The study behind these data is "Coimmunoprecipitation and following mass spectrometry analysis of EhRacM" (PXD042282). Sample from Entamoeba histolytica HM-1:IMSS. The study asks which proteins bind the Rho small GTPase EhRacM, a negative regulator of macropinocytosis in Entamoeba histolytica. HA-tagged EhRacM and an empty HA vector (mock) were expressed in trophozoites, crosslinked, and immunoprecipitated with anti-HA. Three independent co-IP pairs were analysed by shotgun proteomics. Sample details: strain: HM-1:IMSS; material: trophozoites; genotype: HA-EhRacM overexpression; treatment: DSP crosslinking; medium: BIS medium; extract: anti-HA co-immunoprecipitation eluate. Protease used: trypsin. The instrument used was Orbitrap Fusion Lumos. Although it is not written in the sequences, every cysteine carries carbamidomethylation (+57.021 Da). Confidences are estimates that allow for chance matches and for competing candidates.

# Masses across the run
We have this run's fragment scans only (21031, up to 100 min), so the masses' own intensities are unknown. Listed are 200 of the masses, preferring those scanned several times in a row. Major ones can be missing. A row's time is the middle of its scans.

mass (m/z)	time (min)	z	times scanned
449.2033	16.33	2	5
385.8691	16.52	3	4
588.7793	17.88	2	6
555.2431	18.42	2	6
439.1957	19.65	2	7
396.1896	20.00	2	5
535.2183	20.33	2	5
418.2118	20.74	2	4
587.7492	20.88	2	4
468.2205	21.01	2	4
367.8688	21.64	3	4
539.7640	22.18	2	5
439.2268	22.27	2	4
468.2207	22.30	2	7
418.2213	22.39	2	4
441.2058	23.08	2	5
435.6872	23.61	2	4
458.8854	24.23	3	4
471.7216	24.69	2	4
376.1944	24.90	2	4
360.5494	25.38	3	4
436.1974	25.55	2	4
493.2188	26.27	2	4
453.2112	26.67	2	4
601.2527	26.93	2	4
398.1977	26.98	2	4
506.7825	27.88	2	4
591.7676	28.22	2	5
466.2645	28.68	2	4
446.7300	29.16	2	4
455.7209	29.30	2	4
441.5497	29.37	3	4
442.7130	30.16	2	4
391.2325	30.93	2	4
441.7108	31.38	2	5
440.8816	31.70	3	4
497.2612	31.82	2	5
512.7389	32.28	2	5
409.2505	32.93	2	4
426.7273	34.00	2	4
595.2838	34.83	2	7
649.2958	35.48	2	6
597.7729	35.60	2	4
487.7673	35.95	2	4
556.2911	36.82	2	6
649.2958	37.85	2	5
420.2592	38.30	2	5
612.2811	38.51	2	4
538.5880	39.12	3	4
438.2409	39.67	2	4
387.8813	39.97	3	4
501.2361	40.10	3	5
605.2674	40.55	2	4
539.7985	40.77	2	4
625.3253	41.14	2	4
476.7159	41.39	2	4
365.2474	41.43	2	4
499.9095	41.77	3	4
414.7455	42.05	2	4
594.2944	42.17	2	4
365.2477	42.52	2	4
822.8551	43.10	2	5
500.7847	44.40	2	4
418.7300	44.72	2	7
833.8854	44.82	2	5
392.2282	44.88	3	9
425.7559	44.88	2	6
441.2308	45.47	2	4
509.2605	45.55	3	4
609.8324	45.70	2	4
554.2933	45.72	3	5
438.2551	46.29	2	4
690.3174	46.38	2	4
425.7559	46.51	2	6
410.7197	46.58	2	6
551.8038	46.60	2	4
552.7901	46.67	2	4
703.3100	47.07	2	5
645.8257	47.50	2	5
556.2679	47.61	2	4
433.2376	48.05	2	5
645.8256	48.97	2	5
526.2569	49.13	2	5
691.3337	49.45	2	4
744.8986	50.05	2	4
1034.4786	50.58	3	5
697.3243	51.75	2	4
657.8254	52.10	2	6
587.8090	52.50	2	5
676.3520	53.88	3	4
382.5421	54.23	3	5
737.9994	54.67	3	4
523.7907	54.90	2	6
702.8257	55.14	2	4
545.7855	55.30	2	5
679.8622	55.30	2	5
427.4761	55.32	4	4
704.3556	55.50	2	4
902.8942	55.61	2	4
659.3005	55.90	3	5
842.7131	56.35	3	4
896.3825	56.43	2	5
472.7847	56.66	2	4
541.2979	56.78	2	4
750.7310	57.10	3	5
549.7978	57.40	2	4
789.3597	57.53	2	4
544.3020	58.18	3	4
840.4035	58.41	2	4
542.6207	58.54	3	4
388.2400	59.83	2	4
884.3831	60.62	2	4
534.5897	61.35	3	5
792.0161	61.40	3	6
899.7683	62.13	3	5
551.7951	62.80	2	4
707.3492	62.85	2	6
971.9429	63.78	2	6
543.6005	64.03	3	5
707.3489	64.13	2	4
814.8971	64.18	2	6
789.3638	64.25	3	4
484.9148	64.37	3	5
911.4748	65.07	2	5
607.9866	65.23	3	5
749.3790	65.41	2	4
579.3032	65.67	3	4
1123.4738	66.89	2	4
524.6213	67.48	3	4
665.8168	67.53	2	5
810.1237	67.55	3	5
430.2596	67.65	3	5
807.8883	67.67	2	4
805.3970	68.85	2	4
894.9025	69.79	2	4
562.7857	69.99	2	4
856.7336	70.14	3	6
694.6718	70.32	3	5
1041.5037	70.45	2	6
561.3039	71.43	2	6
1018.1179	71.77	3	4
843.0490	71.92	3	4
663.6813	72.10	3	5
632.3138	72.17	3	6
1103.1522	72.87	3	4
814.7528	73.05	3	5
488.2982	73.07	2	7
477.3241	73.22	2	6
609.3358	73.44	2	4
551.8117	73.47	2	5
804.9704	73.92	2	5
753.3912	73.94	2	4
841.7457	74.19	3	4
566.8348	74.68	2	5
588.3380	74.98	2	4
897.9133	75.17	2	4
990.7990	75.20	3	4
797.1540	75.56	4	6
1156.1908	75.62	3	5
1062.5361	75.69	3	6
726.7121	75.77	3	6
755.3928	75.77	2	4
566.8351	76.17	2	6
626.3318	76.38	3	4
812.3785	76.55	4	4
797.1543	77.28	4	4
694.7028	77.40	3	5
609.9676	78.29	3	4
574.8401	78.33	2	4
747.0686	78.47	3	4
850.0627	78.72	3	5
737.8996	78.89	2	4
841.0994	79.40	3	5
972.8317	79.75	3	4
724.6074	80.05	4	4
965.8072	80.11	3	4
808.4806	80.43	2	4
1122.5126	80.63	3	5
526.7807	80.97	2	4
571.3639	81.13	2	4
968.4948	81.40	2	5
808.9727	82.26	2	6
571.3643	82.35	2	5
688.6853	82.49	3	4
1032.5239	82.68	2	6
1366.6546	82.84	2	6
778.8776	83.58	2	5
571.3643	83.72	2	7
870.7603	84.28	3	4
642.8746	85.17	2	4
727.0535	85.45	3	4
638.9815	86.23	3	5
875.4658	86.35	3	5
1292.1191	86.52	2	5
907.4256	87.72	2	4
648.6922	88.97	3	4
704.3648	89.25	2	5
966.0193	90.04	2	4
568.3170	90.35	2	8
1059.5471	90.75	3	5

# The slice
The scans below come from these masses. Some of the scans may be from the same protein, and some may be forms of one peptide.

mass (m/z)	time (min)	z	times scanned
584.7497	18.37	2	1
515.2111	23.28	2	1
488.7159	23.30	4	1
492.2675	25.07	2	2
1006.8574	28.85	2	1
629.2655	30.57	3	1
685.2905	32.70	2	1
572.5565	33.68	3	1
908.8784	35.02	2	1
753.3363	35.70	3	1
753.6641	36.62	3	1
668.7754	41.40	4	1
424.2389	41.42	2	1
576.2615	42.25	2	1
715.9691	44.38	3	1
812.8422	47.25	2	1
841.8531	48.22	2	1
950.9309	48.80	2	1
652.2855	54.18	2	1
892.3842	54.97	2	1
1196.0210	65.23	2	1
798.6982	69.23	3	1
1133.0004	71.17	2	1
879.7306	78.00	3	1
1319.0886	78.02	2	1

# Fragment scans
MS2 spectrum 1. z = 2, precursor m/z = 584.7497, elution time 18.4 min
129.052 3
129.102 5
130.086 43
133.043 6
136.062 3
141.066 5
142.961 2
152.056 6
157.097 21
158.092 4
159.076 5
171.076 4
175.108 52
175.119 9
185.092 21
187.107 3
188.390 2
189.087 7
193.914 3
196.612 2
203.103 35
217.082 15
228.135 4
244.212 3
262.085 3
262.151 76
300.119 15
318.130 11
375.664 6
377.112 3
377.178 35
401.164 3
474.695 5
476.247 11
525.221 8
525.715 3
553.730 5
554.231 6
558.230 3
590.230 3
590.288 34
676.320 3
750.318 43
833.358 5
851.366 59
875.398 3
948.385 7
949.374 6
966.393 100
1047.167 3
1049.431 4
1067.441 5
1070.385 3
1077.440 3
Fragment matches:
m/z 966.393: y8
m/z 262.151: y2
m/z 851.366: y7
m/z 175.108: a2
m/z 750.318: y6
m/z 377.178: y3
m/z 203.103: b2
m/z 590.288: y5
m/z 185.092: b2-H2O
m/z 300.119: b3-H2O
m/z 217.082: int(TD)
m/z 476.247: y4
m/z 318.130: b3
m/z 175.119: y1
m/z 525.221: y9-H2O^2
m/z 189.087: int(TD-CO)
m/z 948.385: y8-H2O
m/z 133.043: C(cam) immonium
m/z 949.374: y8-NH3
m/z 375.664: y6^2
m/z 1067.441: y9
m/z 833.358: y7-H2O
m/z 474.695: y8-H2O^2
m/z 1049.431: y9-H2O
m/z 158.092: y1-NH3
m/z 525.715: y9-NH3^2
m/z 401.164: b4-H2O
m/z 377.112: int(DTC)
m/z 262.085: int(TC)
Match: TTDTCNVDSR 0.99
Source protein: Gal/GalNAc lectin subunit Igl2 (EHI_065330, C4M6L0)

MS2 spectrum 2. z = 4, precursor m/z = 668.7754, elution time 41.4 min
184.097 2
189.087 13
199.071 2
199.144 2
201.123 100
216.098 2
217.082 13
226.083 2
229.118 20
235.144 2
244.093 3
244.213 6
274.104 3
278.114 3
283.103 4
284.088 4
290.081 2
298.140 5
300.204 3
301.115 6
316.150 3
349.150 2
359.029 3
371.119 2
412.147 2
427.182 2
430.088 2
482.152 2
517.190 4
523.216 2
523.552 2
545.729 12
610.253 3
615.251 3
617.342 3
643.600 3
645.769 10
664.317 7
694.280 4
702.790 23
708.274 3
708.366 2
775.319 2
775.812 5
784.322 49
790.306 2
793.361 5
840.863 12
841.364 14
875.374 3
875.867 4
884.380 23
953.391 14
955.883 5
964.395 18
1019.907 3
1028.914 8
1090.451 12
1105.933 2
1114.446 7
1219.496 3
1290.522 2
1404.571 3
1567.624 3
Fragment matches:
m/z 201.123: a2
m/z 784.322: y12^2
m/z 884.380: y14^2
m/z 702.790: y11^2
m/z 229.118: b2
m/z 964.395: y15^2
m/z 953.391: y7
m/z 841.364: y13^2 isotope
m/z 189.087: int(SE-CO)
m/z 217.082: int(SE)
m/z 1090.451: y8
m/z 840.863: y13^2
m/z 545.729: y8^2
m/z 645.769: y10^2
m/z 1028.914: y16^2
m/z 664.317: y5
m/z 1114.446: y18^2
m/z 301.115: int(EGN)
m/z 793.361: y6
m/z 298.140: b3-H2O
m/z 775.812: y12-NH3^2
m/z 955.883: y15-NH3^2
m/z 694.280: y11-NH3^2
m/z 283.103: int(EGN-H2O)
m/z 875.867: y14-NH3^2
m/z 1404.571: y11
m/z 1219.496: y9
m/z 244.093: int(NE)
m/z 1567.624: y12
m/z 1019.907: y16-H2O^2
m/z 316.150: b3
m/z 274.104: int(SEG)
m/z 875.374: y14-H2O^2
m/z 278.114: int(YN)
m/z 610.253: y9^2
m/z 1290.522: y10
m/z 523.552: y12^3 isotope
m/z 349.150: int(YNA)
m/z 427.182: b4-H2O
m/z 290.081: int(EC)
m/z 1105.933: y18-NH3^2
m/z 216.098: int(NE-CO)
m/z 775.319: y12-H2O^2
m/z 523.216: y12^3
m/z 199.071: int(SE-H2O)
m/z 226.083: int(NE-H2O)
Match: DLSEGNECSIYNAEHCESCNKR 0.99
Source protein: Gal/GalNAc lectin subunit Igl2 (EHI_065330, C4M6L0)

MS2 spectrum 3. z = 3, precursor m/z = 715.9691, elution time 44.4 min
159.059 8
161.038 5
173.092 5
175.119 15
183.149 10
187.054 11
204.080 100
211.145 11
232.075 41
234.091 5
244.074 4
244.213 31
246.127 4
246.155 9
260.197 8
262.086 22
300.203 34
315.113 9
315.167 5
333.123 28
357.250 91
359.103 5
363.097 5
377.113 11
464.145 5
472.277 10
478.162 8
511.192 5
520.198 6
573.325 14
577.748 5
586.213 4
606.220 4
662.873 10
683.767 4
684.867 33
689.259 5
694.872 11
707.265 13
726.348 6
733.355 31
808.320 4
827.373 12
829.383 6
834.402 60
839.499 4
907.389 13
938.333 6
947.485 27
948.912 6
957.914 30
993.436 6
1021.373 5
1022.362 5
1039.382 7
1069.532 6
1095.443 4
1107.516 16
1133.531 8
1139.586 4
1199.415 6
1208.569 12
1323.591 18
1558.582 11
Fragment matches:
m/z 204.080: a2
m/z 357.250: y3
m/z 834.402: y7
m/z 232.075: b2
m/z 733.355: y6
m/z 957.914: y16^2
m/z 333.123: b3
m/z 947.485: y8
m/z 262.086: int(TC)
m/z 1323.591: y11
m/z 1107.516: y9
m/z 573.325: y5
m/z 907.389: y15^2
m/z 827.373: y14^2
m/z 1208.569: y10
m/z 211.145: int(PL)
m/z 377.113: int(DTC)
m/z 472.277: y4
m/z 183.149: int(PL-CO)
m/z 315.113: b3-H2O
m/z 478.162: int(TCTD)
m/z 260.197: y2
m/z 1039.382: b9
m/z 993.436: y17^2
m/z 726.348: y12^2
m/z 520.198: b9^2
m/z 938.333: b8
m/z 948.912: y16-H2O^2
m/z 1199.415: b10
m/z 1021.373: b9-H2O
m/z 1022.362: b9-NH3
m/z 234.091: int(TC-CO)
m/z 173.092: int(AT)
m/z 359.103: int(DTC-H2O)
m/z 511.192: b9-H2O^2
m/z 464.145: int(TCSD)
m/z 363.097: int(CSD)
m/z 244.074: int(TC-H2O)
Match: CATCSDKDTCLTCTDPLK 0.99
Source protein: Gal/GalNAc lectin subunit Igl2 (EHI_065330, C4M6L0)

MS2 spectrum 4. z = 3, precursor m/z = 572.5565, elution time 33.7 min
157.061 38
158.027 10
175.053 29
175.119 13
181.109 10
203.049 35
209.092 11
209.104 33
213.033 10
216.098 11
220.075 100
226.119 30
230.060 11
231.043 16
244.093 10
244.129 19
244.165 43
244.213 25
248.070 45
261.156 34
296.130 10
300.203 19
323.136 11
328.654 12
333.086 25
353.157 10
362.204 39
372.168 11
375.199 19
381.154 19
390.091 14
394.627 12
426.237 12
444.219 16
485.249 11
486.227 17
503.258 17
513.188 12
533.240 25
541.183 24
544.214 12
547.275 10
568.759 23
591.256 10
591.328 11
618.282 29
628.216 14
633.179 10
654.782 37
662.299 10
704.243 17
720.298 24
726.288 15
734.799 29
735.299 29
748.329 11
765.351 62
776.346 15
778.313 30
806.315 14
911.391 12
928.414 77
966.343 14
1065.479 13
Fragment matches:
m/z 220.075: a2
m/z 928.414: y7
m/z 765.351: y6
m/z 248.070: b2
m/z 654.782: y11^2
m/z 261.156: y2
m/z 209.104: int(AH)
m/z 778.313: y13^2
m/z 735.299: y12^2 isotope
m/z 618.282: y5
m/z 734.799: y12^2
m/z 533.240: y8^2
m/z 333.086: int(CGD)
m/z 568.759: y9^2
m/z 244.129: y2-NH3
m/z 375.199: y3
m/z 381.154: int(GDAH)
m/z 486.227: y4-NH3
m/z 503.258: y4
m/z 726.288: y12-NH3^2
m/z 390.091: b3-H2O
m/z 1065.479: y8
m/z 911.391: y7-NH3
m/z 394.627: b7^2
m/z 216.098: int(DQ-CO)
m/z 748.329: y6-NH3
m/z 230.060: b2-H2O
m/z 372.168: int(AHY)
m/z 485.249: y4-H2O
m/z 244.093: int(DQ)
m/z 181.109: int(AH-CO)
m/z 633.179: b6-H2O
Match: CSCGDAHYFDQNNK 0.99
Source protein: Gal/GalNAc lectin subunit Igl2 (EHI_065330, C4M6L0)
Apparently also in the isolation window: RSEAM(ox)EAFNNGEVDK/3 at m/z 571.59, with b4 444.219, y5 547.275, b5 591.256, b6 720.298

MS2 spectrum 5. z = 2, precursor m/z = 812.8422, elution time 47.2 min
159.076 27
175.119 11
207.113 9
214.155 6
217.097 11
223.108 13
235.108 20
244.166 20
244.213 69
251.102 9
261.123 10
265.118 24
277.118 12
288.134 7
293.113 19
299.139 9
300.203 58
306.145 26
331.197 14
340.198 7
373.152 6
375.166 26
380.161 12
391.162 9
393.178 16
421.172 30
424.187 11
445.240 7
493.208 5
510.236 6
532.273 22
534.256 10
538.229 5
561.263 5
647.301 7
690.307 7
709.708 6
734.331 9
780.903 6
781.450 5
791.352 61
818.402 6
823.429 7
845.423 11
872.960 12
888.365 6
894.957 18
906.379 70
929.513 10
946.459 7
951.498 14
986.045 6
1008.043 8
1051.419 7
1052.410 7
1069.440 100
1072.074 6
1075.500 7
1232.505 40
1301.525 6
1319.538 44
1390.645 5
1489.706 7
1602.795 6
Fragment matches:
m/z 1069.440: y10
m/z 906.379: y9
m/z 791.352: y8
m/z 1319.538: y12
m/z 1232.505: y11
m/z 159.076: b2
m/z 375.166: b4-H2O
m/z 306.145: b3
m/z 532.273: y5
m/z 235.108: int(FS)
m/z 244.166: y2
m/z 393.178: b4
m/z 331.197: y3
m/z 223.108: int(SY-CO)
m/z 217.097: int(FS-H2O)
m/z 251.102: int(SY)
m/z 734.331: y7
m/z 207.113: int(FS-CO)
m/z 1052.410: y10-NH3
m/z 445.240: y4
m/z 288.134: b3-H2O
m/z 647.301: y6
m/z 888.365: y9-H2O
m/z 1301.525: y12-H2O
m/z 538.229: b5-H2O
Match: SAFSYYDGSDSNSPK 0.99
Source protein: Gal/GalNAc lectin subunit Igl2 (EHI_065330, C4M6L0)

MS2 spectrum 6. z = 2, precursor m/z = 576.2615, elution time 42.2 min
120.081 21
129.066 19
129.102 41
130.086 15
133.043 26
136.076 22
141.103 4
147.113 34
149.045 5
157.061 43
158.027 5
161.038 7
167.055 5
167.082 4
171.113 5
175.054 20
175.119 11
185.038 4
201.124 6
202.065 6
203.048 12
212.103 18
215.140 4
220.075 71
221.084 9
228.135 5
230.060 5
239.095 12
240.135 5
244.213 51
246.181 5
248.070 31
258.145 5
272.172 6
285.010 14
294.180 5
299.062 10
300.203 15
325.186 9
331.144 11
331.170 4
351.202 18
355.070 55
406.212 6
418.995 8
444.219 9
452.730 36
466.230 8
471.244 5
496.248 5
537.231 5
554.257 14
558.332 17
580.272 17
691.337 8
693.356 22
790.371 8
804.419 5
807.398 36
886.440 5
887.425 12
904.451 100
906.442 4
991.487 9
Fragment matches:
m/z 904.451: y8
m/z 220.075: a2
m/z 129.102: y1-H2O
m/z 452.730: y8^2
m/z 807.398: y7
m/z 147.113: y1
m/z 248.070: b2
m/z 133.043: a1
m/z 693.356: y6
m/z 120.081: F immonium
m/z 212.103: int(PN)
m/z 351.202: y3
m/z 580.272: y5
m/z 130.086: y1-NH3
m/z 554.257: int(PNLND)
m/z 887.425: y8-NH3
m/z 444.219: y8-NH3^2
m/z 325.186: int(PNL)
m/z 991.487: y9
m/z 790.371: y7-NH3
m/z 466.230: y4
m/z 886.440: y8-H2O
m/z 294.180: y2
m/z 496.248: y9^2
m/z 230.060: b2-H2O
m/z 228.135: int(NL)
Match: CSPNLNDGFK 0.99
Source protein: Gal/GalNAc lectin subunit Igl2 (EHI_065330, C4M6L0)

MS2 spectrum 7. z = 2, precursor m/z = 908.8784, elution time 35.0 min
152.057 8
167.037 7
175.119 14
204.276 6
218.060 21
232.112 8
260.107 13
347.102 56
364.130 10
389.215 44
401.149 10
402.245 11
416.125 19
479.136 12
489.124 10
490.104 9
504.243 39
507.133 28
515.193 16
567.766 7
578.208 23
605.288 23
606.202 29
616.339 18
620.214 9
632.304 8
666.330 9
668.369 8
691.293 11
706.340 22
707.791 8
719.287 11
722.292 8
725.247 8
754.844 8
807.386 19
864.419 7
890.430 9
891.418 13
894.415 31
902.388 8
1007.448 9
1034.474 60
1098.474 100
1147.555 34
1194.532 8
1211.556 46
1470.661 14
Fragment matches:
m/z 1098.474: y11
m/z 1034.474: y11-CH4SO
m/z 347.102: b3
m/z 1211.556: y12
m/z 389.215: y4
m/z 504.243: y5
m/z 1147.555: y12-CH4SO
m/z 894.415: y9
m/z 606.202: b5
m/z 507.133: b4
m/z 605.288: y6
m/z 578.208: a5
m/z 706.340: y7
m/z 218.060: b2
m/z 807.386: y8
m/z 1470.661: y14
m/z 260.107: int(CV)
m/z 479.136: a4
m/z 719.287: b6
m/z 691.293: a6
m/z 489.124: b4-H2O
m/z 1194.532: y12-NH3
m/z 232.112: int(CV-CO)
Match: CGECVIGM(ox)STTTN(deam)GGQK 0.99
Source protein: Gal/GalNAc lectin subunit Igl2 (EHI_065330, C4M6L0)

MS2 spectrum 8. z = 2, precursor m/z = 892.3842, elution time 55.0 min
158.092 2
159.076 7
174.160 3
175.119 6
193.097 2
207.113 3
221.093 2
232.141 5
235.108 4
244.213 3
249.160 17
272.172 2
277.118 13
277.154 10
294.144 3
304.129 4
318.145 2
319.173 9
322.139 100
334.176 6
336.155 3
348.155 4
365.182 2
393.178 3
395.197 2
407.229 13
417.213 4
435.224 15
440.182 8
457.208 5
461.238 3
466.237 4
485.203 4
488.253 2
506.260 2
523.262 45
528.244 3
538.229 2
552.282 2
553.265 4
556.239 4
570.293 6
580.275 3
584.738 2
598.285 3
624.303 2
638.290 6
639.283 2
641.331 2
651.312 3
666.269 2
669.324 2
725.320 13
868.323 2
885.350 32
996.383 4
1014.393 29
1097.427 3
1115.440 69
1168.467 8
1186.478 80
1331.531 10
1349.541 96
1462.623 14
Fragment matches:
m/z 322.139: b3
m/z 1349.541: y12
m/z 1186.478: y11
m/z 1115.440: y10
m/z 523.262: y5
m/z 885.350: y8
m/z 1014.393: y9
m/z 249.160: int(YI-CO)
m/z 435.224: b4
m/z 1462.623: y13
m/z 407.229: a4
m/z 725.320: y7
m/z 277.154: int(YI)
m/z 1331.531: y12-H2O
m/z 319.173: y3
m/z 1168.467: y11-H2O
m/z 159.076: b2
m/z 638.290: y6
m/z 175.119: y1
m/z 570.293: a5
m/z 334.176: int(GYI)
m/z 232.141: y2
m/z 304.129: b3-H2O
m/z 417.213: b4-H2O
m/z 466.237: y4
m/z 996.383: y9-H2O
m/z 235.108: int(YA)
m/z 1097.427: y10-H2O
m/z 651.312: b6-H2O
m/z 598.285: b5
m/z 336.155: int(YAT)
m/z 207.113: int(YA-CO)
m/z 294.144: a3
m/z 580.275: b5-H2O
m/z 318.145: int(YAT-H2O)
m/z 666.269: y12-H2O^2
m/z 221.093: int(GY)
m/z 669.324: b6
m/z 641.331: a6
m/z 868.323: y8-NH3
m/z 158.092: y1-NH3
m/z 584.738: y11-H2O^2
m/z 193.097: int(GY-CO)
Match: TGYIYATECSDGFSGR 0.99
Source protein: Gal/GalNAc lectin subunit Igl2 (EHI_065330, C4M6L0)

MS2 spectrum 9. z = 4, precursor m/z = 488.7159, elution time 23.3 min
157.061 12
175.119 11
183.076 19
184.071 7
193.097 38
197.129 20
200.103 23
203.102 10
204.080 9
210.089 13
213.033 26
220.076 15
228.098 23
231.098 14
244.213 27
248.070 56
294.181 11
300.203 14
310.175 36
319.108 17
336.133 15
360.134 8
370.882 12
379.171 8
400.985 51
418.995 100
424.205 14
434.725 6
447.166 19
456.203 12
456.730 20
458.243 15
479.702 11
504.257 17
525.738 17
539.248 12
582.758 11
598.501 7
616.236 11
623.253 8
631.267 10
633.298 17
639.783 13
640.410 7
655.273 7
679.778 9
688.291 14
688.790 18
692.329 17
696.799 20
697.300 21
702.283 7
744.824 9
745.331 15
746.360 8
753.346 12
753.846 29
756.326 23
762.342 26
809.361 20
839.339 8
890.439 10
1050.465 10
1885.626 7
Fragment matches:
m/z 248.070: b2
m/z 310.175: y2
m/z 762.342: y6
m/z 697.300: y11^2 isotope
m/z 696.799: y11^2
m/z 447.166: b4
m/z 688.790: y11-NH3^2 isotope
m/z 504.257: y4
m/z 525.738: y8^2
m/z 319.108: b3
m/z 633.298: y5
m/z 220.076: a2
m/z 688.291: y11-NH3^2
m/z 639.783: y10^2
m/z 753.346: y12^2
m/z 582.758: y9^2
m/z 1050.465: y8
m/z 631.267: y10-NH3^2
m/z 890.439: y7
m/z 744.824: y12-NH3^2
m/z 360.134: int(CAQ)
Match: SCAQLNNNCKEEGHYK 0.99
Source protein: Gal/GalNAc lectin subunit Igl2 (EHI_065330, C4M6L0)

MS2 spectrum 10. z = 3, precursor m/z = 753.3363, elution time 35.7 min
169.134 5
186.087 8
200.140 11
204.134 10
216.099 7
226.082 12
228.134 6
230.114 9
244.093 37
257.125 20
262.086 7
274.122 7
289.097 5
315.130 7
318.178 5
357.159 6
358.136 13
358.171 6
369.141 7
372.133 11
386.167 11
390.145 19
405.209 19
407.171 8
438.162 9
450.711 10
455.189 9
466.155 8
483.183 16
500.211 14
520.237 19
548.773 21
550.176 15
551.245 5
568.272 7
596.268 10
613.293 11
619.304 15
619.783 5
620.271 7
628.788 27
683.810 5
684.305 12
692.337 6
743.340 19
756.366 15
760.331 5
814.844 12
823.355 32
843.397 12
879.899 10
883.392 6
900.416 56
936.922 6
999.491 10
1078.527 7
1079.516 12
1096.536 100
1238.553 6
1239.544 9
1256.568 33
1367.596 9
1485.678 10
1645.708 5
Fragment matches:
m/z 1096.536: y11
m/z 900.416: y9
m/z 244.093: int(NE)
m/z 1256.568: y12
m/z 823.355: y15^2
m/z 628.788: y12^2
m/z 548.773: y11^2
m/z 257.125: b3
m/z 520.237: y5
m/z 390.145: int(CTQ)
m/z 405.209: y4
m/z 743.340: y14^2
m/z 483.183: b5-NH3
m/z 619.304: y6
m/z 756.366: y7
m/z 550.176: int(CTQC)
m/z 500.211: b5
m/z 358.136: int(NEN)
m/z 226.082: int(NE-H2O)
m/z 1079.516: y11-NH3
m/z 684.305: y13-NH3^2
m/z 843.397: y8
m/z 814.844: y15-NH3^2
m/z 200.140: int(NI-CO)
m/z 386.167: b4
m/z 372.133: int(CTQ-H2O)
m/z 613.293: b6
m/z 596.268: b6-NH3
m/z 204.134: y2
m/z 1485.678: y14
m/z 879.899: y16^2
m/z 999.491: y10
m/z 450.711: y9^2
m/z 230.114: int(TQ)
m/z 1239.544: y12-NH3
m/z 1367.596: y13-NH3
m/z 186.087: int(AN)
m/z 620.271: y12-NH3^2
m/z 1078.527: y11-H2O
m/z 369.141: b4-NH3
m/z 262.086: int(CT)
m/z 274.122: int(IC)
m/z 216.099: int(NE-CO)
m/z 315.130: int(ANE)
m/z 228.134: int(NI)
m/z 358.171: a4
m/z 936.922: y17^2
m/z 1238.553: y12-H2O
m/z 357.159: int(CPV)
m/z 883.392: y9-NH3
m/z 318.178: y3
m/z 1645.708: y15
m/z 289.097: int(QC)
m/z 619.783: y12-H2O^2
m/z 683.810: y13-H2O^2
Match: AANENICTQCPVGSHVDSNGK 0.99
Source protein: Gal/GalNAc lectin subunit Igl2 (EHI_065330, C4M6L0)

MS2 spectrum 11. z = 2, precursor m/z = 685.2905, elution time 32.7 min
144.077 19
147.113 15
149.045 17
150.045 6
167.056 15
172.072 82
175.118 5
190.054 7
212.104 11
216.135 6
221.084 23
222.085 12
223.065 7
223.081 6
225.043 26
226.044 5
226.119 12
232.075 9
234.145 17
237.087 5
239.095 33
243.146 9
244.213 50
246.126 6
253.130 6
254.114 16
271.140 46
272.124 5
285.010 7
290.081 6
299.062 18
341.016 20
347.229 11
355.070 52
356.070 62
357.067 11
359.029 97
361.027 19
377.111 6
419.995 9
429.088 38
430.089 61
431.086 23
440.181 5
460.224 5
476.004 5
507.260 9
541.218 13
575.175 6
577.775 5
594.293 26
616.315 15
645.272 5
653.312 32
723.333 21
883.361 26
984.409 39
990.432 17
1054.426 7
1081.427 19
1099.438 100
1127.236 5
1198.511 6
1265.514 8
Fragment matches:
m/z 1099.438: y9
m/z 172.072: b2
m/z 271.140: b3
m/z 984.409: y8
m/z 883.361: y7
m/z 594.293: y5
m/z 723.333: y6
m/z 1081.427: y9-H2O
m/z 144.077: a2
m/z 234.145: y2
m/z 254.114: b3-NH3
m/z 147.113: y1
m/z 541.218: y9-H2O^2
m/z 347.229: y3
m/z 507.260: y4
m/z 243.146: a3
m/z 1198.511: y10
m/z 216.135: y2-H2O
m/z 377.111: int(DTC)
m/z 253.130: b3-H2O
m/z 272.124: int(GVD)
Match: NGVDTCESCLSK 0.99
Source protein: Gal/GalNAc lectin subunit Igl2 (EHI_065330, C4M6L0)

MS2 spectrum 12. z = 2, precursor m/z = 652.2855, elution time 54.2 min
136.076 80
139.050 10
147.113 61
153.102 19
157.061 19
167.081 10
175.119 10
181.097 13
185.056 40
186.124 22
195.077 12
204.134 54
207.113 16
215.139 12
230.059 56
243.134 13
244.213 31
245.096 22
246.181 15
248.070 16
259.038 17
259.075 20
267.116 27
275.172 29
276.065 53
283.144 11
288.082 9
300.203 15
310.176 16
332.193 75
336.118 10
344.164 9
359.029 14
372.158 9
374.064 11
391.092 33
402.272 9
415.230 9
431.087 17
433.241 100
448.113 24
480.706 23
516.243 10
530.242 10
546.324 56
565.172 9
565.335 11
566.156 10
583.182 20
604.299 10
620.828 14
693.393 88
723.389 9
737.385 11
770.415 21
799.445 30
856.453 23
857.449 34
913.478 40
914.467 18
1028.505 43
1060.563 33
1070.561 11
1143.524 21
Fragment matches:
m/z 433.241: y5
m/z 693.393: y7
m/z 136.076: Y immonium
m/z 332.193: y4
m/z 147.113: y1
m/z 546.324: y6
m/z 204.134: y2
m/z 276.065: b2
m/z 1028.505: y10
m/z 913.478: y9
m/z 391.092: b3
m/z 275.172: y3
m/z 448.113: b4
m/z 856.453: y8
m/z 186.124: y2-H2O
m/z 1143.524: y11
m/z 248.070: a2
m/z 215.139: int(LT)
m/z 336.118: int(DGY)
m/z 415.230: y5-H2O
m/z 288.082: int(DDG)
Match: CDDGYFLTGAGK 0.99
Source protein: Gal/GalNAc lectin subunit Igl2 (EHI_065330, C4M6L0)

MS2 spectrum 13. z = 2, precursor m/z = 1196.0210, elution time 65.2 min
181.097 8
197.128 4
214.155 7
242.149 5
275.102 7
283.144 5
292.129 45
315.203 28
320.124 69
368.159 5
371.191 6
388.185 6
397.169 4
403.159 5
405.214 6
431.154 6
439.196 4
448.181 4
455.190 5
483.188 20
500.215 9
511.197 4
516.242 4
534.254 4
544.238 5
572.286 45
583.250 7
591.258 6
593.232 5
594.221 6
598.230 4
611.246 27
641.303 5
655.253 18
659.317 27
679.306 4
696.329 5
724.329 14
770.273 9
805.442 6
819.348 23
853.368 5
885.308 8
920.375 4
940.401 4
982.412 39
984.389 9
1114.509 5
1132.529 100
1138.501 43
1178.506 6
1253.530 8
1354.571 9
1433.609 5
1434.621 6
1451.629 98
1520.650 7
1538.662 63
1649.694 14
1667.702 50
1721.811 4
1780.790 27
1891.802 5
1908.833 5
Fragment matches:
m/z 1451.629: y13
m/z 320.124: b3
m/z 1538.662: y14
m/z 1667.702: y15
m/z 292.129: a3
m/z 572.286: y5
m/z 1138.501: b10
m/z 982.412: y8
m/z 315.203: y3
m/z 659.317: y6
m/z 611.246: b5
m/z 1780.790: y16
m/z 819.348: y7
m/z 483.188: b4
m/z 724.329: b6
m/z 1649.694: y15-H2O
m/z 1354.571: y12
m/z 1253.530: b11
m/z 583.250: a5
m/z 214.155: int(QI-CO)
m/z 1520.650: y14-H2O
m/z 594.221: b5-NH3
m/z 405.214: int(YQI)
m/z 1434.621: y13-H2O isotope
m/z 371.191: int(QIE)
m/z 853.368: b7
m/z 455.190: a4
m/z 242.149: int(QI)
m/z 593.232: b5-H2O
m/z 1433.609: y13-H2O
m/z 1891.802: y17-NH3
m/z 1908.833: y17
m/z 641.303: y6-H2O
m/z 368.159: int(GFY)
m/z 696.329: a6
m/z 439.196: int(FYQ)
m/z 534.254: int(YQIE)
m/z 940.401: b8
Match: DGFYQIESPTDGVYCSPCPAK 0.99
Source protein: Gal/GalNAc lectin subunit Igl2 (EHI_065330, C4M6L0)

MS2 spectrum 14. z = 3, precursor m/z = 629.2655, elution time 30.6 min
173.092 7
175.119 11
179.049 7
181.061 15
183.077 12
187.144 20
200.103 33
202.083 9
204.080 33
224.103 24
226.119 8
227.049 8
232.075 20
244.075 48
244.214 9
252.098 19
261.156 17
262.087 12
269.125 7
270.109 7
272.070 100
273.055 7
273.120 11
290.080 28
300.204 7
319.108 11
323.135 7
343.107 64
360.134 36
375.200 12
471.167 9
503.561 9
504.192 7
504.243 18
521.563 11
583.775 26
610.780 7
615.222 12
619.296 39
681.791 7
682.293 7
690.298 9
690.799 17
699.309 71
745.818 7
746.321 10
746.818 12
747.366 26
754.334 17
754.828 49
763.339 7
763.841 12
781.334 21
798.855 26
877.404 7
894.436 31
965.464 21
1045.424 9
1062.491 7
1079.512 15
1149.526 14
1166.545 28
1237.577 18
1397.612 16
Fragment matches:
m/z 272.070: b2-H2O
m/z 699.309: y12^2
m/z 343.107: b3-H2O
m/z 754.828: y13-NH3^2
m/z 619.296: y11^2
m/z 360.134: int(CAQ)
m/z 204.080: int(CA-CO)
m/z 200.103: int(AQ)
m/z 894.436: y7
m/z 1166.545: y10
m/z 290.080: b2
m/z 798.855: y14^2
m/z 747.366: y6
m/z 583.775: y10^2
m/z 965.464: y8
m/z 232.075: int(CA)
m/z 504.243: y4
m/z 1237.577: y11
m/z 754.334: y13-H2O^2
m/z 261.156: y2
m/z 690.799: y12-NH3^2
m/z 1397.612: y12
m/z 1079.512: y9
m/z 1149.526: y10-NH3
m/z 262.087: a2
m/z 375.200: y3
m/z 763.841: y13^2 isotope
m/z 273.120: int(ASN)
m/z 319.108: int(CAS)
m/z 471.167: b4-H2O
m/z 202.083: int(SN)
m/z 690.298: y12-H2O^2
m/z 1062.491: y9-NH3
m/z 610.780: y11-NH3^2
m/z 763.339: y13^2
m/z 877.404: y7-NH3
Match: ECAQCASNAFKDENNK 0.99
Source protein: Gal/GalNAc lectin subunit Igl2 (EHI_065330, C4M6L0)

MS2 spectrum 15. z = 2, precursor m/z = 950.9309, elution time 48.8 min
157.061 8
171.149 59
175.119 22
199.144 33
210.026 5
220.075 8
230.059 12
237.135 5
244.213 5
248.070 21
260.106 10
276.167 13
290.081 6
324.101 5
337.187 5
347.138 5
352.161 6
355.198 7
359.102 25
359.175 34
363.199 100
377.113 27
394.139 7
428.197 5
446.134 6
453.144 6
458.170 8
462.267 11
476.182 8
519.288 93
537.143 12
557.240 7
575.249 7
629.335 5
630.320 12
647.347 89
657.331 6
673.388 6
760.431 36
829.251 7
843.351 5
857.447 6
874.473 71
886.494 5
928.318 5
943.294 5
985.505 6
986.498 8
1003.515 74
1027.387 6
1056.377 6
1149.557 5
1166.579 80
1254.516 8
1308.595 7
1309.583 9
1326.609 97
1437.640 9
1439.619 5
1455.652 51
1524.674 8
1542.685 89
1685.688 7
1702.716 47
Fragment matches:
m/z 363.199: y3
m/z 1326.609: y11
m/z 519.288: y5
m/z 647.347: y6
m/z 1542.685: y13
m/z 1166.579: y10
m/z 1003.515: y9
m/z 874.473: y8
m/z 171.149: a2
m/z 1455.652: y12
m/z 1702.716: y14
m/z 760.431: y7
m/z 359.175: b3
m/z 199.144: b2
m/z 377.113: int(CSE)
m/z 359.102: int(CSE-H2O)
m/z 175.119: y1
m/z 248.070: int(CS)
m/z 276.167: y2
m/z 537.143: int(CSEC)
m/z 230.059: int(CS-H2O)
m/z 630.320: y6-NH3
m/z 462.267: y4
m/z 260.106: int(VC)
m/z 1437.640: y12-H2O
m/z 1309.583: y11-NH3
m/z 986.498: y9-NH3
m/z 220.075: int(CS-CO)
m/z 476.182: int(VCSE)
m/z 1254.516: b10
m/z 1524.674: y13-H2O
m/z 1685.688: y14-NH3
m/z 557.240: b5-H2O
m/z 1308.595: y11-H2O
m/z 575.249: b5
m/z 985.505: y9-H2O
m/z 453.144: int(ECY)
m/z 290.081: int(EC)
m/z 857.447: y8-NH3
m/z 1027.387: b8
m/z 629.335: y6-H2O
m/z 843.351: y14-NH3^2
m/z 347.138: int(VCS)
m/z 428.197: b4-H2O
m/z 324.101: int(CY)
m/z 1149.557: y10-NH3
Match: VVCSECYENIQGVSTR 0.99
Source protein: Gal/GalNAc lectin subunit Igl2 (EHI_065330, C4M6L0)

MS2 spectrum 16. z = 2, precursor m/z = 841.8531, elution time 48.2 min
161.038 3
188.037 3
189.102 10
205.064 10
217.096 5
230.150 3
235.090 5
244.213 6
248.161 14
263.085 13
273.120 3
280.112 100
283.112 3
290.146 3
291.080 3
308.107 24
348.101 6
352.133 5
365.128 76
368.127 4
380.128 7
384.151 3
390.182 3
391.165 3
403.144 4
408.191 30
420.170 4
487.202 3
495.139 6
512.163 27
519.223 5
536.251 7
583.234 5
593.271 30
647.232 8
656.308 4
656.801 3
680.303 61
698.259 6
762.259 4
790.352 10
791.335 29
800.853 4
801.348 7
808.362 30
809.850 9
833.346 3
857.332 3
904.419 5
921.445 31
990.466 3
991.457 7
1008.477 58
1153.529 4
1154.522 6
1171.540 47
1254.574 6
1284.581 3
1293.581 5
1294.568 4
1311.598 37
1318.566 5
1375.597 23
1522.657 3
Fragment matches:
m/z 280.112: a2
m/z 365.128: b3
m/z 680.303: y6
m/z 1008.477: y9
m/z 1171.540: y10
m/z 1311.598: y12-CH4SO
m/z 921.445: y8
m/z 808.362: y7
m/z 408.191: y3
m/z 593.271: y5
m/z 791.335: y7-NH3
m/z 512.163: b4
m/z 308.107: b2
m/z 1375.597: y12
m/z 248.161: y2
m/z 790.352: y7-H2O
m/z 205.064: int(GM(ox))
m/z 809.850: parent-CH4SO^2
m/z 991.457: y9-NH3
m/z 536.251: y4
m/z 698.259: b6-CH4SO
m/z 1254.574: y11-CH4SO
m/z 1154.522: y10-NH3
m/z 904.419: y8-NH3
m/z 519.223: y4-NH3
m/z 352.133: int(FGM(ox))
m/z 1318.566: y11
m/z 762.259: b6
m/z 368.127: int(GM(ox)Y)
m/z 1153.529: y10-H2O
m/z 833.346: parent-NH3^2
m/z 273.120: int(QSG)
m/z 857.332: b7-H2O
m/z 230.150: y2-H2O
m/z 990.466: y9-H2O
m/z 1522.657: y13
m/z 390.182: y3-H2O
m/z 391.165: y3-NH3
Match: CFGM(ox)YSLQSGQCTK 0.99
Source protein: Gal/GalNAc lectin subunit Igl2 (EHI_065330, C4M6L0)

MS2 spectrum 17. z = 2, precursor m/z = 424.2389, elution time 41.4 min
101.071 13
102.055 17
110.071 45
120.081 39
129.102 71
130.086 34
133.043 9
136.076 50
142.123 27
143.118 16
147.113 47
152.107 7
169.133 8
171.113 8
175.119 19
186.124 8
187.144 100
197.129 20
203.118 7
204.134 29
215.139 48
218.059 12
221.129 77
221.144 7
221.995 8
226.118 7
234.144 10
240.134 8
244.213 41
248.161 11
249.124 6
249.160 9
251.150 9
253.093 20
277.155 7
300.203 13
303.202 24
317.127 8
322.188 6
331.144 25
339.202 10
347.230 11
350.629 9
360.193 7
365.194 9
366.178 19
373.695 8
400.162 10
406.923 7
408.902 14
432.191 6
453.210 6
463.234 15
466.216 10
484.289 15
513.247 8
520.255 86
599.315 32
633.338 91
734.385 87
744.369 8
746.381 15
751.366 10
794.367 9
Fragment matches:
m/z 187.144: a2
m/z 633.338: y6
m/z 734.385: y7
m/z 520.255: y5
m/z 129.102: y1-H2O
m/z 215.139: b2
m/z 147.113: y1
m/z 130.086: y1-NH3
m/z 204.134: y2
m/z 331.144: int(IGC)
m/z 303.202: y3
m/z 197.129: b2-H2O
m/z 143.118: int(IG-CO)
m/z 463.234: y4
m/z 218.059: int(GC)
m/z 133.043: C(cam) immonium
m/z 171.113: int(IG)
m/z 186.124: y2-H2O
m/z 317.127: int(GCV)
m/z 432.191: int(TIGC)
Match: ITIGCVGK 0.99
Source protein: Gal/GalNAc lectin subunit Igl2 (EHI_065330, C4M6L0)

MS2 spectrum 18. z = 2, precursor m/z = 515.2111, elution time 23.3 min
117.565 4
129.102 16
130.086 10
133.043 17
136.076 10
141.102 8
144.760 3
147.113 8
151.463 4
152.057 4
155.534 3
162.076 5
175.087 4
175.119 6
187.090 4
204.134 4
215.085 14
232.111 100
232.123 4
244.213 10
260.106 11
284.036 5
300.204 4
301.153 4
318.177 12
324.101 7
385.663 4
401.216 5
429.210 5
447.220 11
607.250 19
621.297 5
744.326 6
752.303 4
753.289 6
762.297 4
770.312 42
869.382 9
Fragment matches:
m/z 232.111: a2
m/z 770.312: y6
m/z 607.250: y5
m/z 133.043: a1
m/z 129.102: y1-H2O
m/z 318.177: y3
m/z 447.220: y4
m/z 260.106: b2
m/z 130.086: y1-NH3
m/z 136.076: Y immonium
m/z 869.382: y7
m/z 147.113: y1
m/z 324.101: int(YC)
m/z 753.289: y6-NH3
m/z 429.210: y4-H2O
m/z 204.134: y2
m/z 385.663: y6^2
m/z 301.153: y3-NH3
m/z 752.303: y6-H2O
Match: CVYCENGK 0.99
Source protein: Gal/GalNAc lectin subunit Igl2 (EHI_065330, C4M6L0)

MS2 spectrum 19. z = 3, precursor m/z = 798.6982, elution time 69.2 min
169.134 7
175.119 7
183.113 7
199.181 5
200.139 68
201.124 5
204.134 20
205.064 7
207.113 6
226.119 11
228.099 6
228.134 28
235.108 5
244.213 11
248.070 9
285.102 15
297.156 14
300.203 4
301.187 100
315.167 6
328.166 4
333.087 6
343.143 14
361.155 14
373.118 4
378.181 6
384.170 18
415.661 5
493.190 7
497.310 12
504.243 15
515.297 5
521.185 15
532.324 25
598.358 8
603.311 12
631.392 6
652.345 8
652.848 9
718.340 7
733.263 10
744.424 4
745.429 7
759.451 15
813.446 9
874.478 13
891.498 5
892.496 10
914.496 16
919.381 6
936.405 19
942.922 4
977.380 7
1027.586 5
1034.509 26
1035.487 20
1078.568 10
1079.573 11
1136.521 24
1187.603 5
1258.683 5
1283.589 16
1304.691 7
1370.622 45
Fragment matches:
m/z 301.187: y3
m/z 204.134: y2
m/z 914.496: y9
m/z 521.185: b4
m/z 361.155: b3
m/z 343.143: b3-H2O
m/z 497.310: y5
m/z 733.263: b6
m/z 248.070: b2
m/z 813.446: y8
m/z 598.358: y6
m/z 977.380: b8
m/z 493.190: a4
m/z 1027.586: y10
m/z 1187.603: y11
m/z 373.118: int(CPD)
Match: CSLCPDPFTECLTSQTPVPGK 0.99
Source protein: Gal/GalNAc lectin subunit Igl2 (EHI_065330, C4M6L0)

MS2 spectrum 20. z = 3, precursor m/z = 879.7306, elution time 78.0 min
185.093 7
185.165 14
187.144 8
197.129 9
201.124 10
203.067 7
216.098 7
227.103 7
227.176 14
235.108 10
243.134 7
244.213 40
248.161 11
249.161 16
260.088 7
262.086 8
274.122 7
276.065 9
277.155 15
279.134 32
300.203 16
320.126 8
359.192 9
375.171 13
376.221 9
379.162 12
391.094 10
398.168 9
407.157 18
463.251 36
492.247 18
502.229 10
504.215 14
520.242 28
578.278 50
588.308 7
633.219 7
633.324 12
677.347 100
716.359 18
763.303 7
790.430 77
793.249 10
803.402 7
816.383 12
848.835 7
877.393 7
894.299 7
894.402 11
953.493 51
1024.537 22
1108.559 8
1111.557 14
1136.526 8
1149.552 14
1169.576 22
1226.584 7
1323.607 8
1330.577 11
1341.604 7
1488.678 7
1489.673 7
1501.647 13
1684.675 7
Fragment matches:
m/z 677.347: y6
m/z 790.430: y7
m/z 953.493: y8
m/z 578.278: y5
m/z 463.251: y4
m/z 520.242: b5
m/z 1024.537: y9
m/z 407.157: int(SDGF)
m/z 492.247: a5
m/z 716.359: b7-H2O
m/z 249.161: int(YI-CO)
m/z 277.155: int(YI)
m/z 1111.557: y10
m/z 504.215: int(TCLE)
m/z 375.171: int(ITC)
m/z 1501.647: y13
m/z 633.324: b6
m/z 894.402: b8
m/z 248.161: y2
m/z 235.108: int(AY)
m/z 391.094: int(CDD)
m/z 502.229: b5-H2O
m/z 201.124: b2
m/z 359.192: y3-NH3
m/z 376.221: y3
m/z 276.065: int(CD)
m/z 1136.526: b10
m/z 320.126: int(DGF)
m/z 262.086: int(TC)
m/z 1323.607: y12-H2O
m/z 1684.675: b15
m/z 260.088: int(SDG)
m/z 1226.584: y11
m/z 216.098: int(SQ)
m/z 1341.604: y12
m/z 203.067: int(SD)
m/z 243.134: int(LE)
m/z 274.122: int(CL)
Match: ISDGFITCLECDDSAYIVDSQTK 0.99
Source protein: Gal/GalNAc lectin subunit Igl2 (EHI_065330, C4M6L0)

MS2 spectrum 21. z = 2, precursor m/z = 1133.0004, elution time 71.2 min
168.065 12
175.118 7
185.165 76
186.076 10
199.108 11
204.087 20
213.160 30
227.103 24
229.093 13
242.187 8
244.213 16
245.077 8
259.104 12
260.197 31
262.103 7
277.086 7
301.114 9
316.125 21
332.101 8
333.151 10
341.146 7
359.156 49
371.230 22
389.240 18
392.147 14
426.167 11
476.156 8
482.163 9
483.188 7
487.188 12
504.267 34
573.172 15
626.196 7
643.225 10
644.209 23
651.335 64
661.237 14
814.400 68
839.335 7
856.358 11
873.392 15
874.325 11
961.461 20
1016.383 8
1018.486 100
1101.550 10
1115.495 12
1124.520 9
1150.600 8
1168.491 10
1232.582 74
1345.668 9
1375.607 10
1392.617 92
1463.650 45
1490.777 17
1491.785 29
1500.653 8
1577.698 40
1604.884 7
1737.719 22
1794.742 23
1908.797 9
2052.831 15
Fragment matches:
m/z 1018.486: y8
m/z 1392.617: y11
m/z 185.165: a2
m/z 1232.582: y10
m/z 814.400: y6
m/z 651.335: y5
m/z 1463.650: y12
m/z 1577.698: y13
m/z 504.267: y4
m/z 260.197: y2
m/z 213.160: b2
m/z 1794.742: y15
m/z 1737.719: y14
m/z 371.230: y3-H2O
m/z 316.125: int(SGNG)
m/z 961.461: y7
m/z 389.240: y3
m/z 873.392: b9
m/z 2052.831: y18
m/z 392.147: int(FDE)
m/z 229.093: int(GNG)
m/z 1115.495: y9-H2O
m/z 259.104: int(SGN)
m/z 426.167: int(YFD)
m/z 856.358: b9-NH3
m/z 1908.797: y16
m/z 1016.383: b10-NH3
m/z 332.101: int(NGC)
m/z 242.187: y2-H2O
m/z 245.077: int(DE)
m/z 483.188: int(DGFY)
Match: VISGNGCNACVDGFYFDEIK 0.99
Source protein: Gal/GalNAc lectin subunit Igl2 (EHI_065330, C4M6L0)

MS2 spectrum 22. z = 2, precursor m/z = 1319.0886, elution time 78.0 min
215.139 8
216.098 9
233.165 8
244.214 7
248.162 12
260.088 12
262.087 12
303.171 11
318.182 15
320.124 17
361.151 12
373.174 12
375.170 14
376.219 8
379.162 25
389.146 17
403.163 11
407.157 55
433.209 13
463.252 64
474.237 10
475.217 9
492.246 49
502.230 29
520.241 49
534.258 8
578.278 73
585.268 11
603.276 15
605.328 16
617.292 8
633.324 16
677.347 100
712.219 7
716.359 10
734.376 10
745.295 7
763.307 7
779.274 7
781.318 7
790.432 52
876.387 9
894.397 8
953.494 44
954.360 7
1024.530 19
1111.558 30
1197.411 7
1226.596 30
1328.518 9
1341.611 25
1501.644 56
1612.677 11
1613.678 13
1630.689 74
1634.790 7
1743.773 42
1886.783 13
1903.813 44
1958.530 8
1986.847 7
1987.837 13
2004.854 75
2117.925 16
The same neutral mass as scan 20, at another charge and at about the same time. The peaks in common include scan 20's y6, y7, y8, y9, y10, y11, y12 and y13.
Fragment matches:
m/z 677.347: y6
m/z 2004.854: y17
m/z 1630.689: y14
m/z 578.278: y5
m/z 463.252: y4
m/z 1501.644: y13
m/z 407.157: int(SDGF)
m/z 790.432: y7
m/z 520.241: b5
m/z 492.246: a5
m/z 953.494: y8
m/z 1903.813: y16
m/z 1743.773: y15
m/z 1111.558: y10
m/z 1226.596: y11
m/z 502.230: b5-H2O
m/z 1341.611: y12
m/z 1024.530: y9
m/z 320.124: int(DGF)
m/z 605.328: a6
m/z 633.324: b6
m/z 2117.925: y18
m/z 318.182: int(GFI)
m/z 375.170: int(ITC)
m/z 433.209: int(DGFI)
m/z 1886.783: y16-NH3
m/z 1987.837: y17-NH3
m/z 1613.678: y14-NH3
m/z 248.162: y2
m/z 262.087: int(TC)
m/z 260.088: int(SDG)
m/z 373.174: b4
m/z 403.163: int(CLE)
m/z 1612.677: y14-H2O
m/z 716.359: b7-H2O
m/z 734.376: b7
m/z 876.387: b8-H2O
m/z 216.098: int(SQ)
m/z 376.219: y3
m/z 215.139: int(IT)
m/z 894.397: b8
m/z 1986.847: y17-H2O
Match: ISDGFITCLECDDSAYIVDSQTK 0.99
Source protein: Gal/GalNAc lectin subunit Igl2 (EHI_065330, C4M6L0)

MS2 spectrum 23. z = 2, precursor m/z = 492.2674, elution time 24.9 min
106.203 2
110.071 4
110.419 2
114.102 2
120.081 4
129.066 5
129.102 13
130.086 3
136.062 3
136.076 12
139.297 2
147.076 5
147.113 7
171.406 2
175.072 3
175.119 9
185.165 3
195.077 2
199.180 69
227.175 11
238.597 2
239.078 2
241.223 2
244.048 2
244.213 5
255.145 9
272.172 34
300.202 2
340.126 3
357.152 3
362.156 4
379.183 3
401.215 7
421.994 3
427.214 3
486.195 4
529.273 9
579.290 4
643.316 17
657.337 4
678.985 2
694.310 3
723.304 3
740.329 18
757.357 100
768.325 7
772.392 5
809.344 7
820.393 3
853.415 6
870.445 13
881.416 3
Fragment matches:
m/z 757.357: y6
m/z 199.180: a2
m/z 272.172: y2
m/z 740.329: y6-NH3
m/z 643.316: y5
m/z 870.445: y7
m/z 227.175: b2
m/z 175.119: y1
m/z 255.145: y2-NH3
m/z 529.273: y4
m/z 401.215: y3
m/z 853.415: y7-NH3
m/z 486.195: int(NNQE)
m/z 357.152: int(NNQ)
m/z 379.183: y6^2
m/z 427.214: y7-NH3^2
Match: LINNQEPR 0.99
Source protein: Gal/GalNAc lectin subunit Igl2 (EHI_065330, C4M6L0)

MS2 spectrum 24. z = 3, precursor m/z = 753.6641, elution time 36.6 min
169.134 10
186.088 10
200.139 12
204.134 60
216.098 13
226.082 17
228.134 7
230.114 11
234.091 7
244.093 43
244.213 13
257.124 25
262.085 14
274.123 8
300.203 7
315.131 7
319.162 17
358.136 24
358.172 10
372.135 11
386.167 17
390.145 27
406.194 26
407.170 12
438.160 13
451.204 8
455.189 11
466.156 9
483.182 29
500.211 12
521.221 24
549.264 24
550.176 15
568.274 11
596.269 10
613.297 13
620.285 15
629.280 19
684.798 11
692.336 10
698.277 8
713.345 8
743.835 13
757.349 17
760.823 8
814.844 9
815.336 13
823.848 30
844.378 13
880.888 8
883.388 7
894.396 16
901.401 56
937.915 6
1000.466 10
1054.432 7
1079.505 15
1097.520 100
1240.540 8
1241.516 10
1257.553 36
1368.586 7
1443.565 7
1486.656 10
Compared with scan 10, this peptide measures about 0.98 Da heavier. The peaks in common include scan 10's b3, b4, b5, b6 and y2. Moved by the same mass: that scan's y3 to 319.162, y4 to 406.194, y5 to 521.221, y6 to 620.285, y7 to 757.349.
Fragment matches:
m/z 1097.520: y11
m/z 204.134: y2
m/z 901.401: y9
m/z 244.093: int(NE)
m/z 1257.553: y12
m/z 823.848: y15^2
m/z 483.182: b5-NH3
m/z 390.145: int(CTQ)
m/z 406.194: y4
m/z 257.124: b3
m/z 549.264: y11^2
m/z 358.136: int(NEN)
m/z 521.221: y5
m/z 629.280: y12^2
m/z 226.082: int(NE-H2O)
m/z 386.167: b4
m/z 757.349: y7
m/z 319.162: y3
m/z 1079.505: y11-H2O
m/z 550.176: int(CTQC)
m/z 620.285: y6
m/z 262.085: int(CT)
m/z 743.835: y14^2
m/z 844.378: y8
m/z 815.336: y15-NH3^2
m/z 216.098: int(NE-CO)
m/z 613.297: b6
m/z 500.211: b5
m/z 200.139: int(NI-CO)
m/z 684.798: y13-NH3^2
m/z 230.114: int(TQ)
m/z 372.135: int(CTQ-H2O)
m/z 596.269: b6-NH3
m/z 186.088: int(AN)
m/z 1000.466: y10
m/z 358.172: a4
m/z 1486.656: y14
m/z 814.844: y15-H2O^2
m/z 274.123: int(IC)
m/z 451.204: y9^2
m/z 1368.586: y13-NH3
m/z 228.134: int(NI)
m/z 883.388: y9-H2O
m/z 234.091: int(CT-CO)
m/z 315.131: int(ANE)
Match: AANENICTQCPVGSHVDSN(deam)GK 0.99
Source protein: Gal/GalNAc lectin subunit Igl2 (EHI_065330, C4M6L0)

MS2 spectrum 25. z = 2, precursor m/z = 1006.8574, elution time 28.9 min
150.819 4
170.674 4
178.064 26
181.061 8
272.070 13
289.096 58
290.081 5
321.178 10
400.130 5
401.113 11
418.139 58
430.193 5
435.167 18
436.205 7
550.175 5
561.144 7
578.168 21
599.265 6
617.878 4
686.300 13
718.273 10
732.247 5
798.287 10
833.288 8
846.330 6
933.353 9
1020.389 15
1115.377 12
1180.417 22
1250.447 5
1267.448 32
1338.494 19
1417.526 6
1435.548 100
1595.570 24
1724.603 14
Fragment matches:
m/z 1435.548: y13
m/z 418.139: b3
m/z 289.096: b2
m/z 1267.448: y11
m/z 1595.570: y14
m/z 1180.417: y10
m/z 578.168: b4
m/z 1338.494: y12
m/z 1020.389: y9
m/z 1724.603: y15
m/z 272.070: b2-NH3
m/z 686.300: y6
m/z 401.113: b3-NH3
m/z 798.287: y14^2
m/z 321.178: y3
m/z 718.273: y13^2
m/z 933.353: y8
m/z 833.288: b7
m/z 436.205: y4
m/z 561.144: b4-NH3
m/z 846.330: y7
m/z 1417.526: y13-H2O
m/z 599.265: y5
m/z 550.175: a4
m/z 290.081: int(EC)
m/z 1250.447: y11-NH3
m/z 400.130: b3-H2O
Match: CQECPASCSSCSYDSSK 0.99
Source protein: Gal/GalNAc lectin subunit Igl2 (EHI_065330, C4M6L0)

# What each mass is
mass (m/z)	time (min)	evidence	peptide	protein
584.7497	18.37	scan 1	TTDTCNVDSR	Gal/GalNAc lectin subunit Igl2 (C4M6L0)
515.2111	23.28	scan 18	CVYCENGK	Gal/GalNAc lectin subunit Igl2 (C4M6L0)
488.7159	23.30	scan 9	SCAQLNNNCKEEGHYK	Gal/GalNAc lectin subunit Igl2 (C4M6L0)
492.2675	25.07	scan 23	LINNQEPR	Gal/GalNAc lectin subunit Igl2 (C4M6L0)
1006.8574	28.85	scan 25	CQECPASCSSCSYDSSK	Gal/GalNAc lectin subunit Igl2 (C4M6L0)
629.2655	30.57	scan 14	ECAQCASNAFKDENNK	Gal/GalNAc lectin subunit Igl2 (C4M6L0)
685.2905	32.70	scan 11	NGVDTCESCLSK	Gal/GalNAc lectin subunit Igl2 (C4M6L0)
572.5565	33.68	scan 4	CSCGDAHYFDQNNK	Gal/GalNAc lectin subunit Igl2 (C4M6L0)
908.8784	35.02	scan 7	CGECVIGM(ox)STTTN(deam)GGQK	Gal/GalNAc lectin subunit Igl2 (C4M6L0)
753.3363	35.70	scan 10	AANENICTQCPVGSHVDSNGK	Gal/GalNAc lectin subunit Igl2 (C4M6L0)
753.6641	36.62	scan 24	AANENICTQCPVGSHVDSN(deam)GK	Gal/GalNAc lectin subunit Igl2 (C4M6L0)
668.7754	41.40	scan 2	DLSEGNECSIYNAEHCESCNKR	Gal/GalNAc lectin subunit Igl2 (C4M6L0)
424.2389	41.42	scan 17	ITIGCVGK	Gal/GalNAc lectin subunit Igl2 (C4M6L0)
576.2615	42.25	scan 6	CSPNLNDGFK	Gal/GalNAc lectin subunit Igl2 (C4M6L0)
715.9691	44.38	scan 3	CATCSDKDTCLTCTDPLK	Gal/GalNAc lectin subunit Igl2 (C4M6L0)
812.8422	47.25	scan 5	SAFSYYDGSDSNSPK	Gal/GalNAc lectin subunit Igl2 (C4M6L0)
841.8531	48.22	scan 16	CFGM(ox)YSLQSGQCTK	Gal/GalNAc lectin subunit Igl2 (C4M6L0)
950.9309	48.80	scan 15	VVCSECYENIQGVSTR	Gal/GalNAc lectin subunit Igl2 (C4M6L0)
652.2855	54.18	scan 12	CDDGYFLTGAGK	Gal/GalNAc lectin subunit Igl2 (C4M6L0)
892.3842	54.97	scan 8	TGYIYATECSDGFSGR	Gal/GalNAc lectin subunit Igl2 (C4M6L0)
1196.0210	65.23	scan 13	DGFYQIESPTDGVYCSPCPAK	Gal/GalNAc lectin subunit Igl2 (C4M6L0)
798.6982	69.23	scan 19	CSLCPDPFTECLTSQTPVPGK	Gal/GalNAc lectin subunit Igl2 (C4M6L0)
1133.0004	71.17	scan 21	VISGNGCNACVDGFYFDEIK	Gal/GalNAc lectin subunit Igl2 (C4M6L0)
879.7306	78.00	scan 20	ISDGFITCLECDDSAYIVDSQTK	Gal/GalNAc lectin subunit Igl2 (C4M6L0)
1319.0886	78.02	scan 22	ISDGFITCLECDDSAYIVDSQTK	Gal/GalNAc lectin subunit Igl2 (C4M6L0)

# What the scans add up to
- Scans 1, 2, 3, 4, 5, 6, 7, 8, 9, 10, 11, 12, 13, 14, 15, 16, 17, 18, 19, 20, 21, 22, 23, 24 and 25: 23 peptides of Gal/GalNAc lectin subunit Igl2 (EHI_065330, C4M6L0). These scans cover residues 20-27, 71-93, 109-120, 125-141, 171-184, 254-275, 302-323, 345-365, 473-480, 518-569, 572-587, 614-668, 714-734, 793-818, 849-866 and 911-930 of its 1105 residues.